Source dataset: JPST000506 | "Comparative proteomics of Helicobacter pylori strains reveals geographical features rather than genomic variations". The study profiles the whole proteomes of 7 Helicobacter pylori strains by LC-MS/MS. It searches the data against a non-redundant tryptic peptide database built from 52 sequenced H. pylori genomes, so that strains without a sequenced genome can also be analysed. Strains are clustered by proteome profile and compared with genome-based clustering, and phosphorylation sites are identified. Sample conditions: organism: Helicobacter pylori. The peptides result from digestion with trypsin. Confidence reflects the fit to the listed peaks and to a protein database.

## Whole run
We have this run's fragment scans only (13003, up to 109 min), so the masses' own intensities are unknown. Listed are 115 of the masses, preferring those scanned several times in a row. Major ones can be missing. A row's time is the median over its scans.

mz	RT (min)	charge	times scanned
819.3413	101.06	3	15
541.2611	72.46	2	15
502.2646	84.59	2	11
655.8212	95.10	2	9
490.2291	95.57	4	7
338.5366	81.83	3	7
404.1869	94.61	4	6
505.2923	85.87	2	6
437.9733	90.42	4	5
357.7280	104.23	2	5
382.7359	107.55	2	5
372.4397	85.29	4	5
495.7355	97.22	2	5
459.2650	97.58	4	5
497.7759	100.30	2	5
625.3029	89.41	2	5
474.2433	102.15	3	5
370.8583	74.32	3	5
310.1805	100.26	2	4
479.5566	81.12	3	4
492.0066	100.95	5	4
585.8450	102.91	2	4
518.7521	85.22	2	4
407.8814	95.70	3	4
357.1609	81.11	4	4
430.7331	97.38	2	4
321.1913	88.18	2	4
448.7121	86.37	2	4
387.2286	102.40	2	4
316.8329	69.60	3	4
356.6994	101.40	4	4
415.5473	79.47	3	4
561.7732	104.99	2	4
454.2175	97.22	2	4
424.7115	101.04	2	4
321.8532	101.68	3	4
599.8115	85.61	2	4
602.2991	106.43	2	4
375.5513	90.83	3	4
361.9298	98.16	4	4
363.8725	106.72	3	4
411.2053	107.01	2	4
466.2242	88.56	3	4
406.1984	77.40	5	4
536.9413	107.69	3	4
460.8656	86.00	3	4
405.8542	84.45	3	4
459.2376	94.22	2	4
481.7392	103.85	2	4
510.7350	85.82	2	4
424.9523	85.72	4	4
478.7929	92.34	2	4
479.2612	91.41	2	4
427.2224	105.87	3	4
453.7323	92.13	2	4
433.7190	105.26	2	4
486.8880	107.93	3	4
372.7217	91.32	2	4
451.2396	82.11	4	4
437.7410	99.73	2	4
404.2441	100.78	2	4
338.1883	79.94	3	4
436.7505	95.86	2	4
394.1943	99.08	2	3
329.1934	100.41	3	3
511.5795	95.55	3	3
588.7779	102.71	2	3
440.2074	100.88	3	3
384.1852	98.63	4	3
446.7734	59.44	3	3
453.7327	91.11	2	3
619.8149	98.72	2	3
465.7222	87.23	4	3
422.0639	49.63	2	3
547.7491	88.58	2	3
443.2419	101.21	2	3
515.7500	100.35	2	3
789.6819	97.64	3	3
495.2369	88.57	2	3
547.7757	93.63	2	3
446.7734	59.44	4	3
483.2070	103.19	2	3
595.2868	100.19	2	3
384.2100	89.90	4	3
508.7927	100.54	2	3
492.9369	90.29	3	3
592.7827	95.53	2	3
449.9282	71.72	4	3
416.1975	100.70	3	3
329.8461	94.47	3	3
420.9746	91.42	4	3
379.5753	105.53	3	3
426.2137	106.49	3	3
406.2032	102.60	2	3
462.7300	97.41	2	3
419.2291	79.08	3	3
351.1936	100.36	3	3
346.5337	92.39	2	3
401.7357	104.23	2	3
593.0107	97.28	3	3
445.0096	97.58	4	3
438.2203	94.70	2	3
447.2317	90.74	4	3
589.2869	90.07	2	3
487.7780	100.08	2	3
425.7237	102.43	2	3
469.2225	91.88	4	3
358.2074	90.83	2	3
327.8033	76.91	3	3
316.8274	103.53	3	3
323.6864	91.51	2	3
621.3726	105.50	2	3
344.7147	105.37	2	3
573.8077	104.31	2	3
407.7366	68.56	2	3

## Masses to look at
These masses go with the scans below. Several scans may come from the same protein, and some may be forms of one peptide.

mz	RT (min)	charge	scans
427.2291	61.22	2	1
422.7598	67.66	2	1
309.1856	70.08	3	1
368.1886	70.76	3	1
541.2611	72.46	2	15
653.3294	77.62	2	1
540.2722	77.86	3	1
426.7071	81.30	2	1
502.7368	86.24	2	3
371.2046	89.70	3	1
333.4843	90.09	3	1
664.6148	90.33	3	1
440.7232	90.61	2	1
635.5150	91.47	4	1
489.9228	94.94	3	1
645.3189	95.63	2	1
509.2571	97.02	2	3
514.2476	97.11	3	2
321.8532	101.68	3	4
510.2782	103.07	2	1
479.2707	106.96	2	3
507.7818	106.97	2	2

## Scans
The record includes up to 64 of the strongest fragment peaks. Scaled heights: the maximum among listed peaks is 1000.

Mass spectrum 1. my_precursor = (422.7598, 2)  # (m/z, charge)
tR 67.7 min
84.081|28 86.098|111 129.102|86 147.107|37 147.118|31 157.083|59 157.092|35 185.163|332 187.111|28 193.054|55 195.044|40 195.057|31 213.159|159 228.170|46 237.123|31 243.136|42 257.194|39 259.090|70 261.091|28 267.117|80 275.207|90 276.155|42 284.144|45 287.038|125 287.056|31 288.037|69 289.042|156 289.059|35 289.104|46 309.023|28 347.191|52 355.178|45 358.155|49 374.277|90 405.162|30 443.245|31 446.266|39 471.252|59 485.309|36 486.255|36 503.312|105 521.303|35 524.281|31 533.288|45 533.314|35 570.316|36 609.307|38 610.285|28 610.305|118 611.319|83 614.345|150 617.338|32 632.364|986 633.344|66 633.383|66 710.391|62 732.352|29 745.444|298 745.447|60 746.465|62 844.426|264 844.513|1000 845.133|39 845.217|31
Proposed peptides: {"VIEEVKK": "98%"}
Fragment assignments:
ion	m/z
precursor	844.513
y5	632.364
a2	185.163
y6	745.444
b2	213.159
y5-H2O	614.345
L/I immonium	86.098
y4	503.312
y3	374.277
y2	275.207
y1-H2O	129.102
b4	471.252
b5	570.316
y4-H2O	485.309
internal EEVK	486.255
K-NH3 immonium	84.081

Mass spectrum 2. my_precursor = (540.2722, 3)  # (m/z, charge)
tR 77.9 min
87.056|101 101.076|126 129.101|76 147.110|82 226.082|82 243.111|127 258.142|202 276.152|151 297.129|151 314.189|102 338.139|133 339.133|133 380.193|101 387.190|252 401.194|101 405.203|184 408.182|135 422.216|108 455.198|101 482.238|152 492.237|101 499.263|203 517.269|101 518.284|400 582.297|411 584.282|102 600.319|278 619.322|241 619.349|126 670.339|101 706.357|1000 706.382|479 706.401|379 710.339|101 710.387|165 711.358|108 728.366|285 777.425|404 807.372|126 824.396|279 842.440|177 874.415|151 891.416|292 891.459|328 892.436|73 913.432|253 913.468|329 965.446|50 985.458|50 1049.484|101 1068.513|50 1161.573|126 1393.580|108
Proposed peptides: {"KANQGTQNASTLEEK": "75%", "anything else": "25%"}
Fragment assignments:
ion	m/z
y6	706.357
b6-H2O	582.297
y4	518.284
y8	891.459
b7	728.366
b8-H2O	824.396
b6	600.319
b9	913.432
y3-H2O	387.190
y5	619.322
b5	499.263
y2-H2O	258.142
y3	405.203
b5-NH3	482.238
y2	276.152
y8-NH3	874.415
N immonium	87.056
y7-H2O++	380.193
y13++	710.339
b10-NH3++	492.237
y1	147.110
y1-H2O	129.101

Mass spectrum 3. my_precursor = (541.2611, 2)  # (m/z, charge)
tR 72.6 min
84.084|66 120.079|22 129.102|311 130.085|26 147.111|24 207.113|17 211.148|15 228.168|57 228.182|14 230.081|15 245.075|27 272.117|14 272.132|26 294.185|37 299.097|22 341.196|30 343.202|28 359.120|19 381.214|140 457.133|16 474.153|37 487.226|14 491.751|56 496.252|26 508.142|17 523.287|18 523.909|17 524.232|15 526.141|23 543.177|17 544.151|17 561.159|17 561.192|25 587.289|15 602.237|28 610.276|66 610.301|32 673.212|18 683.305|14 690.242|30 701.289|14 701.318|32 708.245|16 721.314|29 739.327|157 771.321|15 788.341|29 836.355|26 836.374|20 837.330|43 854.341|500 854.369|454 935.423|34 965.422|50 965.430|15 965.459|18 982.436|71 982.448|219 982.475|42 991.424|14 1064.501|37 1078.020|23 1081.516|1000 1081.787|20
Proposed peptides: unidentified

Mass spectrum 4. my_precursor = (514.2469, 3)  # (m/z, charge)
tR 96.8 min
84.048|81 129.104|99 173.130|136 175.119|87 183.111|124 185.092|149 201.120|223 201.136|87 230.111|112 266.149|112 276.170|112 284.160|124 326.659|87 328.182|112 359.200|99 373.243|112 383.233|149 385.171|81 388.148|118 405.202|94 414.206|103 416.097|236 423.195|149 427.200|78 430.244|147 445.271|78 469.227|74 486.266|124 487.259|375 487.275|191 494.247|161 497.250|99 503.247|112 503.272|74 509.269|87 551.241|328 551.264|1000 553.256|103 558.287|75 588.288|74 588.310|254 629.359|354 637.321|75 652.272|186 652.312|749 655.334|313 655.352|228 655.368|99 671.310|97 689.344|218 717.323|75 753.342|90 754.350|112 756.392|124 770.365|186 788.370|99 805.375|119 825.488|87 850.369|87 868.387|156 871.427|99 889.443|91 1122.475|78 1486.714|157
Proposed peptides: {"VTTVGSQDTTGAM(ox)TR": "99%"}
Fragment assignments:
ion	m/z
y5	551.264
y6	652.312
b7-H2O	655.334
y6-CH4SO	588.310
b2	201.120
b8-H2O	770.365
y4	494.247
y8	868.387
b4-H2O	383.233
y3	423.195
y4-CH4SO	430.244
a2	173.130
b2-H2O	183.111
b3-H2O	284.160
internal GSQD	388.148
y2	276.170
b8	788.370
b9-H2O	871.427
b9	889.443
y7	753.342
y1	175.119
y6++	326.659
y8-H2O	850.369
y11-H2O	1122.475

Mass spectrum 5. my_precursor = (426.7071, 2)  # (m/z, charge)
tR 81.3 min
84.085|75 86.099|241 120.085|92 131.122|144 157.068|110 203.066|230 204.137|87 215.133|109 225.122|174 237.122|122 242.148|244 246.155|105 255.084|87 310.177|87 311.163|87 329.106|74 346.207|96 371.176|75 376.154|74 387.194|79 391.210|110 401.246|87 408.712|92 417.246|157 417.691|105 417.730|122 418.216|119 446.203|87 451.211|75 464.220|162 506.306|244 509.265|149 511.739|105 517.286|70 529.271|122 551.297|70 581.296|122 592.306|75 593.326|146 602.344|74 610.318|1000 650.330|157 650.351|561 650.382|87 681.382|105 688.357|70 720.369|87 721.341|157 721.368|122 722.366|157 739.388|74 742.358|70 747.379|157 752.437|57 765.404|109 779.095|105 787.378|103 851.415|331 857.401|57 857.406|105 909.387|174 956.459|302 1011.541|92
Proposed peptides: {"SDGSPVYK": "65%", "anything else": "35%"}
Fragment assignments:
ion	m/z
y6	650.351
y4	506.306
b2	203.066
y7-H2O	747.379
y5	593.326
y2	310.177
b4-H2O	329.106

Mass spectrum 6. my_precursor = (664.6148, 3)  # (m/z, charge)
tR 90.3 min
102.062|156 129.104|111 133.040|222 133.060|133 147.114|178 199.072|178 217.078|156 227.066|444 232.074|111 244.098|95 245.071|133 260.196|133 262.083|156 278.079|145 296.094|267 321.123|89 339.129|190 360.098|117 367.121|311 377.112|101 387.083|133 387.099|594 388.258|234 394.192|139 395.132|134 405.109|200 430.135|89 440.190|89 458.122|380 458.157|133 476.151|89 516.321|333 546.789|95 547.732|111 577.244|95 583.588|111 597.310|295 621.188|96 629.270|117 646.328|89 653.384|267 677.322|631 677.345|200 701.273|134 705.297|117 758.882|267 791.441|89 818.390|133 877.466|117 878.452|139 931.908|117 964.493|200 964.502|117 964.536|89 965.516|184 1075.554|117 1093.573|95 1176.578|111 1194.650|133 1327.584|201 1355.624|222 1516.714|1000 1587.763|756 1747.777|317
Proposed peptides: {"EDC(cam)AYC(cam)TQSSHHQGAIK": "99%"}
Fragment assignments:
ion	m/z
y13	1516.714
y14	1587.763
y12++	677.322
b3-H2O	387.099
b2-H2O	227.066
y5	516.321
y15	1747.777
y11++	597.310
y6	653.384
y4	388.258
b3	405.109
y9	964.493
y1	147.114
a2	217.078
y2	260.196
y16++	931.908
y8	877.466
y10-NH3	1075.554
y1-H2O	129.104
y11-NH3	1176.578
a3	377.112
b5-H2O	621.188
y10++	546.789
internal QSSH	440.190
b4	476.151

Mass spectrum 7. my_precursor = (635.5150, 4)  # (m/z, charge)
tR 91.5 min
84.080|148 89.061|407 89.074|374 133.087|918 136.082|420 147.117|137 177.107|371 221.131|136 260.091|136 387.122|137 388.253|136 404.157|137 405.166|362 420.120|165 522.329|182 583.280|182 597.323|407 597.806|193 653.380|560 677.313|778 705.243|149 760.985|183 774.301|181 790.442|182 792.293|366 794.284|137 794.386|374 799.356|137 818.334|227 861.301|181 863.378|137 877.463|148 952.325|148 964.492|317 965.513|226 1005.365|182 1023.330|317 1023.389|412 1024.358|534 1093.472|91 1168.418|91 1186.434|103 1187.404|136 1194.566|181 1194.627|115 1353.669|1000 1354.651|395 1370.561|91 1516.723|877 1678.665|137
Relative to scan 6, this peptide measures about 547.21 Da heavier. Shared peaks include scan 6's y1, y4, y6, y8, y9, y11++, y12++ and y13. Moved by the same mass: scan 6's b3 to 952.325 (b8 here).
Proposed peptides: {"SGDC(cam)KEDC(cam)AYC(cam)TQSSHHQGAIK": "99%"}
Fragment assignments:
ion	m/z
y12	1353.669
y13	1516.723
y12++	677.313
y6	653.380
y11++	597.323
y14++	794.386
b7	792.293
y9	964.492
y7	790.442
b9-H2O	1005.365
b4	420.120
y8	877.463
b8	952.325
y1	147.117
b3	260.091
y4	388.253
b10	1186.434
b10-H2O	1168.418

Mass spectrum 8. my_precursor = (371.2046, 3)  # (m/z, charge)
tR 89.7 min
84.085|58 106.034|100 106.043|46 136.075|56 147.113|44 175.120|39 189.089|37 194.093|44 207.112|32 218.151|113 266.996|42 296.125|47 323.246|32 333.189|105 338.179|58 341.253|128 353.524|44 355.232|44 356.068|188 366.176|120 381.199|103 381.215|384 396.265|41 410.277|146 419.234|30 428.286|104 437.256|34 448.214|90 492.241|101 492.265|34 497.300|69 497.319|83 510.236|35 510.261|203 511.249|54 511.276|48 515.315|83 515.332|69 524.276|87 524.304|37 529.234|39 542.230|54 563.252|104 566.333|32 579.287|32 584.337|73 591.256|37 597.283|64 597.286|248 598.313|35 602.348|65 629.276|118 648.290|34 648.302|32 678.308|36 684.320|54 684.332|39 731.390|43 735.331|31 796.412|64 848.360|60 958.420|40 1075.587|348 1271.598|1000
Proposed peptides: {"KLVSSSEYAK": "99%"}
Fragment assignments:
ion	m/z
y3	381.215
y5	597.286
y4	510.261
b4-H2O	410.277
b3	341.253
y2	218.151
b4	428.286
y4-H2O	492.241
b5	515.315
b6-H2O	584.337
b5-H2O	497.300
b6	602.348
Y immonium	136.075
y6	684.320
y1	147.113
b7	731.390
y9++	492.265
b3-H2O	323.246
y5-H2O	579.287

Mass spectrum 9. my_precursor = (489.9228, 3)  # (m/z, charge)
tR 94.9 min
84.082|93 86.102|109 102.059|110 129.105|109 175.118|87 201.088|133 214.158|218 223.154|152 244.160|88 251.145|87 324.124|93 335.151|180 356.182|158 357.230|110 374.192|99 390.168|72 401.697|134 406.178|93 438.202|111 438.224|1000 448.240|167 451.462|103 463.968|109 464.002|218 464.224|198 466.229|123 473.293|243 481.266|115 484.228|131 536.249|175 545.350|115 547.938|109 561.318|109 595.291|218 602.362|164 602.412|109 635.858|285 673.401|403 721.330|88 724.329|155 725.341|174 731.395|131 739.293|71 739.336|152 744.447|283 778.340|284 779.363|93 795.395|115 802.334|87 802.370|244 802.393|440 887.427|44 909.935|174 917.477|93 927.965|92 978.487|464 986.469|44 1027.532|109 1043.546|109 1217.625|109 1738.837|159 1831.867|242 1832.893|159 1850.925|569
Proposed peptides: unidentified

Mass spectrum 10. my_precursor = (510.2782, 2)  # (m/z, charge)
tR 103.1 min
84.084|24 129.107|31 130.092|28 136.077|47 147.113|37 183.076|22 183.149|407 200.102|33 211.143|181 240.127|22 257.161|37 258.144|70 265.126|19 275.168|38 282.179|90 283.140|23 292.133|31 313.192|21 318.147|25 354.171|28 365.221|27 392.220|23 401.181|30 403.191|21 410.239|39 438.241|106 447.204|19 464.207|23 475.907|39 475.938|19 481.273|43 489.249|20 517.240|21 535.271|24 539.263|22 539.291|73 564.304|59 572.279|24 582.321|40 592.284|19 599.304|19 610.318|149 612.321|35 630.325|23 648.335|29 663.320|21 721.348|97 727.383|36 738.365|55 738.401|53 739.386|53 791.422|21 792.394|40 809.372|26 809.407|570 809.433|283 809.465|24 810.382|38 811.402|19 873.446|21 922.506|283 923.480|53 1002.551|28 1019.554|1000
Proposed peptides: {"PLAQATYQK": "99%"}
Fragment assignments:
ion	m/z
precursor	1019.554
y7	809.407
a2	183.149
y8	922.506
b2	211.143
y5	610.318
y3	438.241
y6-NH3	721.348
b3	282.179
y4	539.291
y2-NH3	258.144
b6-H2O	564.304
y6	738.365
Y immonium	136.077
b5	481.273
y7-NH3	792.394
b6	582.321
b4	410.239
y2	275.168
y2-H2O	257.161
y1	147.113
b7-H2O	727.383
internal AQ	200.102
b8	873.446

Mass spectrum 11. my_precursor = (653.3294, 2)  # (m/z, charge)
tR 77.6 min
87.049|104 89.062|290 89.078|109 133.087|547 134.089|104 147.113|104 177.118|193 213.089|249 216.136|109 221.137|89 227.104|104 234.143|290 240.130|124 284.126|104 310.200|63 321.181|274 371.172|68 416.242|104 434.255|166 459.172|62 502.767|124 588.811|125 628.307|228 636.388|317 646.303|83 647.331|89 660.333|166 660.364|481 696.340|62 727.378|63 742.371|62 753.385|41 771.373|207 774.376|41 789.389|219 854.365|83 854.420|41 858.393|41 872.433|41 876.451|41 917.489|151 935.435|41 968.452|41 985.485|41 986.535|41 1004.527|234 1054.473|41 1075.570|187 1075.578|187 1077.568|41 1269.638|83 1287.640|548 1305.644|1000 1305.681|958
Proposed peptides: {"ETASKEPEISSK": "99%"}
Fragment assignments:
ion	m/z
y6	660.364
y2	234.143
y3	321.181
b2-H2O	213.089
y9	1004.527
y7	789.389
y7-H2O	771.373
y10	1075.570
y4	434.255
y8	917.489
y11++	588.811
y9++	502.767
y2-H2O	216.136
y1	147.113
b3-H2O	284.126
b6	646.303
b9-NH3	968.452
b9	985.485
y9-H2O	986.535

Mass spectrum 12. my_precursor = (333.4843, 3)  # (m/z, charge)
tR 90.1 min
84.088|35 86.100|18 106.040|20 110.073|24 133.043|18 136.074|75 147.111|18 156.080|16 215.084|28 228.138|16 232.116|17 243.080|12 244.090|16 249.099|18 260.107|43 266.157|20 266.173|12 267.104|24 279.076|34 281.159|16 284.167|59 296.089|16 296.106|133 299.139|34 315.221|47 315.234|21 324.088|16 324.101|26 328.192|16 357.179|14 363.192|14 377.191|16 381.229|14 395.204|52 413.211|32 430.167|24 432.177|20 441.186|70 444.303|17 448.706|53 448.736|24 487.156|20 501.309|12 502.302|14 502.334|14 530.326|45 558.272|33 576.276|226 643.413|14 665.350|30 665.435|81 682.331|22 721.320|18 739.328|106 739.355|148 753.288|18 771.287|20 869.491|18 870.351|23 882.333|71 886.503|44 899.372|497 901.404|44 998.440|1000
Proposed peptides: {"VC(cam)YYEHK": "99%"}
Fragment assignments:
ion	m/z
y6	899.372
y4	576.276
y5	739.328
Y immonium	136.074
y6-NH3	882.333
y6-H2O++	441.186
y2	284.167
y3-H2O	395.204
b2	260.107
y4-H2O	558.272
y3	413.211
H immonium	110.073
internal YEH	430.167
y2-H2O	266.157
y1	147.111
C(cam) immonium	133.043
y5-H2O	721.320

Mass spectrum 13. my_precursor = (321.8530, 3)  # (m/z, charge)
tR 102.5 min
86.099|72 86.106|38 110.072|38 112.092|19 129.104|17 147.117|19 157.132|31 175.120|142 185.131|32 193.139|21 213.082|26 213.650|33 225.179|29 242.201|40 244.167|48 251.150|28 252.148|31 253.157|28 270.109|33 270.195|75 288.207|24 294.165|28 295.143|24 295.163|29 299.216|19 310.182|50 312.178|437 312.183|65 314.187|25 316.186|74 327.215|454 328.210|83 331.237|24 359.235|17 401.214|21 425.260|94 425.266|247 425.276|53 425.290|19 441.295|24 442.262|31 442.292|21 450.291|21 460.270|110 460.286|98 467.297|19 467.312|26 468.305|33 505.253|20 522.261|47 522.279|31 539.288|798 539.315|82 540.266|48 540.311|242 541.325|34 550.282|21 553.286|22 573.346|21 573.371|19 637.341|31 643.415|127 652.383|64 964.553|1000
Proposed peptides: {"RIGPDLHR": "95%"}
Fragment assignments:
ion	m/z
b5	539.288
b3	327.215
y2	312.178
y1	175.120
y3	425.260
b2	270.195
L/I immonium	86.099
b6	652.383
b3-NH3	310.182
b5-NH3	522.261
a2	242.201
H immonium	110.072
internal GPD	270.109
y4-H2O	522.279
y5	637.341
internal LH	251.150
a3	299.216

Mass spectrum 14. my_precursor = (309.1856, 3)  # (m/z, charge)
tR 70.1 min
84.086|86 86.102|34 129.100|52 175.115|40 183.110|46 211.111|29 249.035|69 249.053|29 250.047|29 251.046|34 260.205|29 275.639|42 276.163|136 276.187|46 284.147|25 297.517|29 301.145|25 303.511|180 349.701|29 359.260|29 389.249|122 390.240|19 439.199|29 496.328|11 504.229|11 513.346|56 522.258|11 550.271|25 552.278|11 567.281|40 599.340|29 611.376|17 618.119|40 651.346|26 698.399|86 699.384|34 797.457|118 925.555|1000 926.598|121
Proposed peptides: {"KVSDHVLK": "85%", "anything else": "15%"}
Fragment assignments:
ion	m/z
precursor-NH3+++	303.511
y7	797.457
b5-NH3++	275.639
b5	567.281
y6++	349.701
y3	359.260
b5++	284.147
b5-NH3	550.271
y4	496.328

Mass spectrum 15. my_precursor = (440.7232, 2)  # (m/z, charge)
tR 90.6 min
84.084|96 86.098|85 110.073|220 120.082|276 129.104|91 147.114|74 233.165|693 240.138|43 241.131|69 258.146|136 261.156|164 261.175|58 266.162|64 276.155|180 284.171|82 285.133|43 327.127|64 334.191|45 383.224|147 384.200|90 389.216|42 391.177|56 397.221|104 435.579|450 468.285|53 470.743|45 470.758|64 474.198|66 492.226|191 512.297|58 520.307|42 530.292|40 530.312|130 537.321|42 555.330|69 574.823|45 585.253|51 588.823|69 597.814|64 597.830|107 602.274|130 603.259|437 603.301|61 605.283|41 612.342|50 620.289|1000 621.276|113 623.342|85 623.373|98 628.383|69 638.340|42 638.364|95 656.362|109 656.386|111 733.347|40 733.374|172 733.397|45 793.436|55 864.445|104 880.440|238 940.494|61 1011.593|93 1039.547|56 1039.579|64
Proposed peptides: {"FIQTDEK": "99%"}
Fragment assignments:
ion	m/z
y5	620.289
a2	233.165
y5-NH3	603.259
F immonium	120.082
precursor	880.440
y4	492.226
y2	276.155
y6	733.374
b2	261.156
y2-H2O	258.146
y5-H2O	602.274
L/I immonium	86.098
y1	147.114
y3	391.177
b3	389.216
b5	605.283

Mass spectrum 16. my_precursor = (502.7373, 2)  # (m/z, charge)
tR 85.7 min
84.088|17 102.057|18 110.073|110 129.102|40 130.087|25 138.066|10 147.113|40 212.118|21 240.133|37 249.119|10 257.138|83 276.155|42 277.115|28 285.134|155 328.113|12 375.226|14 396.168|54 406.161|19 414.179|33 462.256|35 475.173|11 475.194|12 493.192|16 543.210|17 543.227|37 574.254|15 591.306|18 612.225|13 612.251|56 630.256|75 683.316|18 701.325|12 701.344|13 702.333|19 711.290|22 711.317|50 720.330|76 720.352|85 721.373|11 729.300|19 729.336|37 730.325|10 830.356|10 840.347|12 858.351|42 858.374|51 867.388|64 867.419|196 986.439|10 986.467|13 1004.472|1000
Proposed peptides: {"HFEESVEK": "99%"}
Fragment assignments:
ion	m/z
precursor	1004.472
y7	867.419
b2	285.134
H immonium	110.073
a2	257.138
y6	720.330
b5	630.256
b5-H2O	612.251
b3-H2O	396.168
b7	858.374
b6-H2O	711.317
y2	276.155
y1	147.113
y1-H2O	129.102
b4	543.227
b6	729.336
y4	462.256
b3	414.179
y1-NH3	130.087
internal FEE	406.161
y6-H2O	702.333
E immonium	102.057
y5	591.306
internal FEES	493.192
y3	375.226
b7-H2O	840.347
a6	701.325

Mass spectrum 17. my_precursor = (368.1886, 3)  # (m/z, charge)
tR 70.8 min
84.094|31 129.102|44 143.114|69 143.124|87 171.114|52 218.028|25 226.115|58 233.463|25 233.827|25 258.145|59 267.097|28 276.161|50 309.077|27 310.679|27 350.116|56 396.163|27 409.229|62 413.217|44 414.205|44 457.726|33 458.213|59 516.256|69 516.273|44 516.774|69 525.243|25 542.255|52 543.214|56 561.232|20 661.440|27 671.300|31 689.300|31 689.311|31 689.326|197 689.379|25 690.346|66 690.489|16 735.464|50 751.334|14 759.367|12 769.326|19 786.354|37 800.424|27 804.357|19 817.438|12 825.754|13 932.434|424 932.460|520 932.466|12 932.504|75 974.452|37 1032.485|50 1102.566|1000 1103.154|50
Proposed peptides: {"AVDKFEHEK": "99%"}
Fragment assignments:
ion	m/z
y7	932.460
y5	689.326
y8++	516.256
b6	690.346
a3	258.145
y7-NH3++	458.213
y4	542.255
b2	171.114
y1-H2O	129.102
y3	413.217
b7++	414.205
y7-H2O++	457.726

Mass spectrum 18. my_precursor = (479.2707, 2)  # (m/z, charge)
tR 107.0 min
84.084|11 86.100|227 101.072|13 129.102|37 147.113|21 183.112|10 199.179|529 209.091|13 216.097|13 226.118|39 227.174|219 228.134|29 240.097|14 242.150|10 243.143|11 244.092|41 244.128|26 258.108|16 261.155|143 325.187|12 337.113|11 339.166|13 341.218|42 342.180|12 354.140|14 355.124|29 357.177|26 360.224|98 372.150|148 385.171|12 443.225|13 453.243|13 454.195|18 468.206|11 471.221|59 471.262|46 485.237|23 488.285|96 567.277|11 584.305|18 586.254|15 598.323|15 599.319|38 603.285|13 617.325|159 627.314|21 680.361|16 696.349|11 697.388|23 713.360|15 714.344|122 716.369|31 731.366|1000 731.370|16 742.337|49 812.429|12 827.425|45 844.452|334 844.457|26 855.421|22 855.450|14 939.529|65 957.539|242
Proposed peptides: {"LLNEQVNK": "99%"}
Fragment assignments:
ion	m/z
a2	199.179
y7	844.452
precursor	957.539
b2	227.174
y5	617.325
internal NEQ	372.150
y2	261.155
y6-NH3	714.344
y3	360.224
y4	488.285
internal NEQV	471.221
y7-NH3	827.425
b3	341.218
internal NE	244.092
y5-H2O	599.319
y1-H2O	129.102
internal LN	228.134
internal LNE	357.177
y2-NH3	244.128
b6	697.388
internal LNEQ	485.237
y1	147.113
internal EQ	258.108
y6	731.370
b6-NH3	680.361
b5	598.323
y6-H2O	713.360
internal EQ-H2O	240.097
internal NEQ-H2O	354.140
internal NE-CO	216.097
Q immonium	101.072
internal LNE-H2O	339.166
internal QVN	342.180
y2-H2O	243.143

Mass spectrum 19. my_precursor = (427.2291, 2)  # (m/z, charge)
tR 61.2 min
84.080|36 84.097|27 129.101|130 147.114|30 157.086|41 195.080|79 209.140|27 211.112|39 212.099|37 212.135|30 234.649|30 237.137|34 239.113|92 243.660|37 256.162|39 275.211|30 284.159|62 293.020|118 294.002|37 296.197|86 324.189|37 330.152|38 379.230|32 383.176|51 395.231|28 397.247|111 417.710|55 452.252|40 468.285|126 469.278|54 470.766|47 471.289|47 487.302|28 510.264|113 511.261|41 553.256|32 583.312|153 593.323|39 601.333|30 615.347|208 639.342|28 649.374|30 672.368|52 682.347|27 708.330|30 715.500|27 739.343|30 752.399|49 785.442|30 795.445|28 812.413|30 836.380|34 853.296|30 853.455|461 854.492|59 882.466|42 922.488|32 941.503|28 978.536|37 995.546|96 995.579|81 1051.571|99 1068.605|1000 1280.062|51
Proposed peptides: {"THGSPLNK": "90%"}
Fragment assignments:
ion	m/z
precursor	853.455
y6	615.347
y1-H2O	129.101
b2	239.113
y7	752.399
y4	471.289
K-NH3 immonium	84.080
y1	147.114

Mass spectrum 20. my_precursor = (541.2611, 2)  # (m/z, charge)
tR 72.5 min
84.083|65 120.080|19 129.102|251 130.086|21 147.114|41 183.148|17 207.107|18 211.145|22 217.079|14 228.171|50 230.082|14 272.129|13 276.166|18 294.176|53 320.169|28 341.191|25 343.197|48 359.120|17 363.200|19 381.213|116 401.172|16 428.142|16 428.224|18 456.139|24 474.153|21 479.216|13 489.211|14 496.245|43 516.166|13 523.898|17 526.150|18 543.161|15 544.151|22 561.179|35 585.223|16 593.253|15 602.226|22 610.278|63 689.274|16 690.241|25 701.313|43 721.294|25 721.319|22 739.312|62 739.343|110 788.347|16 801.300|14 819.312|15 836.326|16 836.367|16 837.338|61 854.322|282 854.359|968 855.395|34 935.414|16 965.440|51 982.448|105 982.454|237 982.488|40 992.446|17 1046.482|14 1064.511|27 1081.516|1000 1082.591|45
Proposed peptides: {"(cam)-GDESTQIFK": "35%", "anything else": "65%"}
Fragment assignments:
ion	m/z
precursor	1081.516
y1-H2O	129.102
y2	294.176
y1	147.114
y1-NH3	130.086
F immonium	120.080
b3	359.120
b8	935.414
b7	788.347
b4-H2O	428.142
b2	230.082

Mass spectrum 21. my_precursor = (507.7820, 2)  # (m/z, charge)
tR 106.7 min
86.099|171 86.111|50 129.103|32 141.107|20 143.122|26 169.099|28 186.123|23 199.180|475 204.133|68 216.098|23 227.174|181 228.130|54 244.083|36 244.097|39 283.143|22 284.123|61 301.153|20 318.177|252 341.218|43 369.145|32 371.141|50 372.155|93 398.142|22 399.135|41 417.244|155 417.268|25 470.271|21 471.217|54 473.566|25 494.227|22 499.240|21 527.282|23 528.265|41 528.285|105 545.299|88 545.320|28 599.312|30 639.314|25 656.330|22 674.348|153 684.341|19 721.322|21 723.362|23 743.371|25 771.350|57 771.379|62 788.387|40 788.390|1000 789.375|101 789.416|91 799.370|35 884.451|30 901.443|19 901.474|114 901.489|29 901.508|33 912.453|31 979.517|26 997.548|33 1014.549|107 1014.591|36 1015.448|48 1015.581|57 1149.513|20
Proposed peptides: no reliable match

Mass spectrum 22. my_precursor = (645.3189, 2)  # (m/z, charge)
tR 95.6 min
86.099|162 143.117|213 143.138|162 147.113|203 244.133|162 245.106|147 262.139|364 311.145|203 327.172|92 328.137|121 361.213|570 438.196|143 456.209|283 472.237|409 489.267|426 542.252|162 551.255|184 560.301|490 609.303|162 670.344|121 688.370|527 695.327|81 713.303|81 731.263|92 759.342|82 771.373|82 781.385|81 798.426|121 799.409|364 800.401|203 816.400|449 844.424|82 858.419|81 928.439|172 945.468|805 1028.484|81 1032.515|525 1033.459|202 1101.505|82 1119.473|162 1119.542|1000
Proposed peptides: {"GLSSEQQAQVDK": "99%"}
Fragment assignments:
ion	m/z
y10	1119.542
y8	945.468
y3	361.213
y6	688.370
y9	1032.515
y5	560.301
y4	489.267
y4-NH3	472.237
y2	262.139
y7-NH3	799.409
b5-H2O	456.209
a2	143.117
y1	147.113
y10-H2O++	551.255
y8-NH3	928.439
y2-H2O	244.133
L/I immonium	86.099
y6-H2O	670.344
y7-H2O	798.426
b4-H2O	327.172
y10-H2O	1101.505
b7-NH3	713.303
b10	1028.484

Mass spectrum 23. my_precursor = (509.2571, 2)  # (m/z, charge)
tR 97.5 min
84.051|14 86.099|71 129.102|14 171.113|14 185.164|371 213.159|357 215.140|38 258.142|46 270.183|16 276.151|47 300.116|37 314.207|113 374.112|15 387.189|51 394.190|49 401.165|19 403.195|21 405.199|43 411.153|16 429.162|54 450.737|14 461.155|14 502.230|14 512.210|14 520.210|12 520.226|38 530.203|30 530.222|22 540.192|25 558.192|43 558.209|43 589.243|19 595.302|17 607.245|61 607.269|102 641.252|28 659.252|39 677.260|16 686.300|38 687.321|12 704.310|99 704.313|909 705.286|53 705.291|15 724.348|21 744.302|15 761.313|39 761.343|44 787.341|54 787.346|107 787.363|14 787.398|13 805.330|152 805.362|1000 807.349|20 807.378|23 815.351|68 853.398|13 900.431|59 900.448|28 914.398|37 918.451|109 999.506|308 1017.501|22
Proposed peptides: {"VLTPSDEEK": "99%"}
Fragment assignments:
ion	m/z
y7	805.362
a2	185.164
b2	213.159
b3	314.207
y8	918.451
y7-H2O	787.346
y5	607.269
y6	704.310
L/I immonium	86.099
y8-H2O	900.431
internal PSDE	429.162
y3-H2O	387.189
y2	276.151
y2-H2O	258.142
internal PSDEE	558.209
y3	405.199
internal LT	215.140
y6-H2O	686.300
y4	520.226
b7-H2O	724.348
internal TPSD	401.165
y5-H2O	589.243
b6-H2O	595.302
internal SDEE	461.155
y1-H2O	129.102
b8-H2O	853.398

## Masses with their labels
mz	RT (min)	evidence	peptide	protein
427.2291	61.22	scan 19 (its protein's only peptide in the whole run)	THGSPLNK	tkt (rests on one peptide)
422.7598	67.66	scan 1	VIEEVKK	clpB
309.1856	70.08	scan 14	KVSDHVLK	Uncharacterized protein (A0A024CB26)
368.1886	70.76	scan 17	AVDKFEHEK	rpoD
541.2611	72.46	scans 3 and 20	(cam)-GDESTQIFK (only a guess)	murE, if the peptide is right
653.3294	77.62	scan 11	ETASKEPEISSK	Sodium:calcium antiporter (A0ABD7CBC3)
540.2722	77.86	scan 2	KANQGTQNASTLEEK (uncertain)	-
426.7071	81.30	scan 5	SDGSPVYK (uncertain)	a variant or close relative of Uncharacterized protein (A0A024CB26), if the peptide is right
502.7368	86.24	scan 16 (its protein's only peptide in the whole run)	HFEESVEK	a variant or close relative of Peptidylprolyl isomerase (A0ABD7CCM7) (rests on one peptide)
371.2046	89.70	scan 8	KLVSSSEYAK	rpoD
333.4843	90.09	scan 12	VC(cam)YYEHK	a variant or close relative of Sodium:calcium antiporter (A0ABD7CBC3)
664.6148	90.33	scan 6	EDC(cam)AYC(cam)TQSSHHQGAIK	bioB
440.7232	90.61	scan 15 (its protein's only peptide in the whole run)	FIQTDEK	Aminotransferase (A0AAD1DEH0) (rests on one peptide)
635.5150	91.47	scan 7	SGDC(cam)KEDC(cam)AYC(cam)TQSSHHQGAIK	bioB
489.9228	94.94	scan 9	no label	-
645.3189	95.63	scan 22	GLSSEQQAQVDK	Dentin sialophosphopreproprotein (A0A7K1NZ44)
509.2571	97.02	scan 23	VLTPSDEEK	LPP20 family lipoprotein (A0A438QEL2)
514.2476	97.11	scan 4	VTTVGSQDTTGAM(ox)TR	acnB
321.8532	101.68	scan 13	RIGPDLHR	Cytochrome c oxidase, monoheme subunit, membrane-bound (FixO) (O24956)
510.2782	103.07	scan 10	PLAQATYQK	trpS
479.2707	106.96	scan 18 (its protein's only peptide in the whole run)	LLNEQVNK	Ferritin (A0A0J8H1R0) (rests on one peptide)
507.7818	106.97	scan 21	no label	-

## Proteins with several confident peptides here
- Scans 6 and 7: 2 peptides of Biotin synthase (bioB, O25956). These scans cover residues 14-35 of its 282 residues.
- Scans 8 and 17: 2 peptides of RNA polymerase sigma factor RpoD (rpoD, P55993). These scans cover residues 107-116 and 472-480 of its 671 residues.
- Scans 11 and 12: 2 peptides of Sodium:calcium antiporter (HGK51_00605, A0ABD7CBC3) or of its close relatives.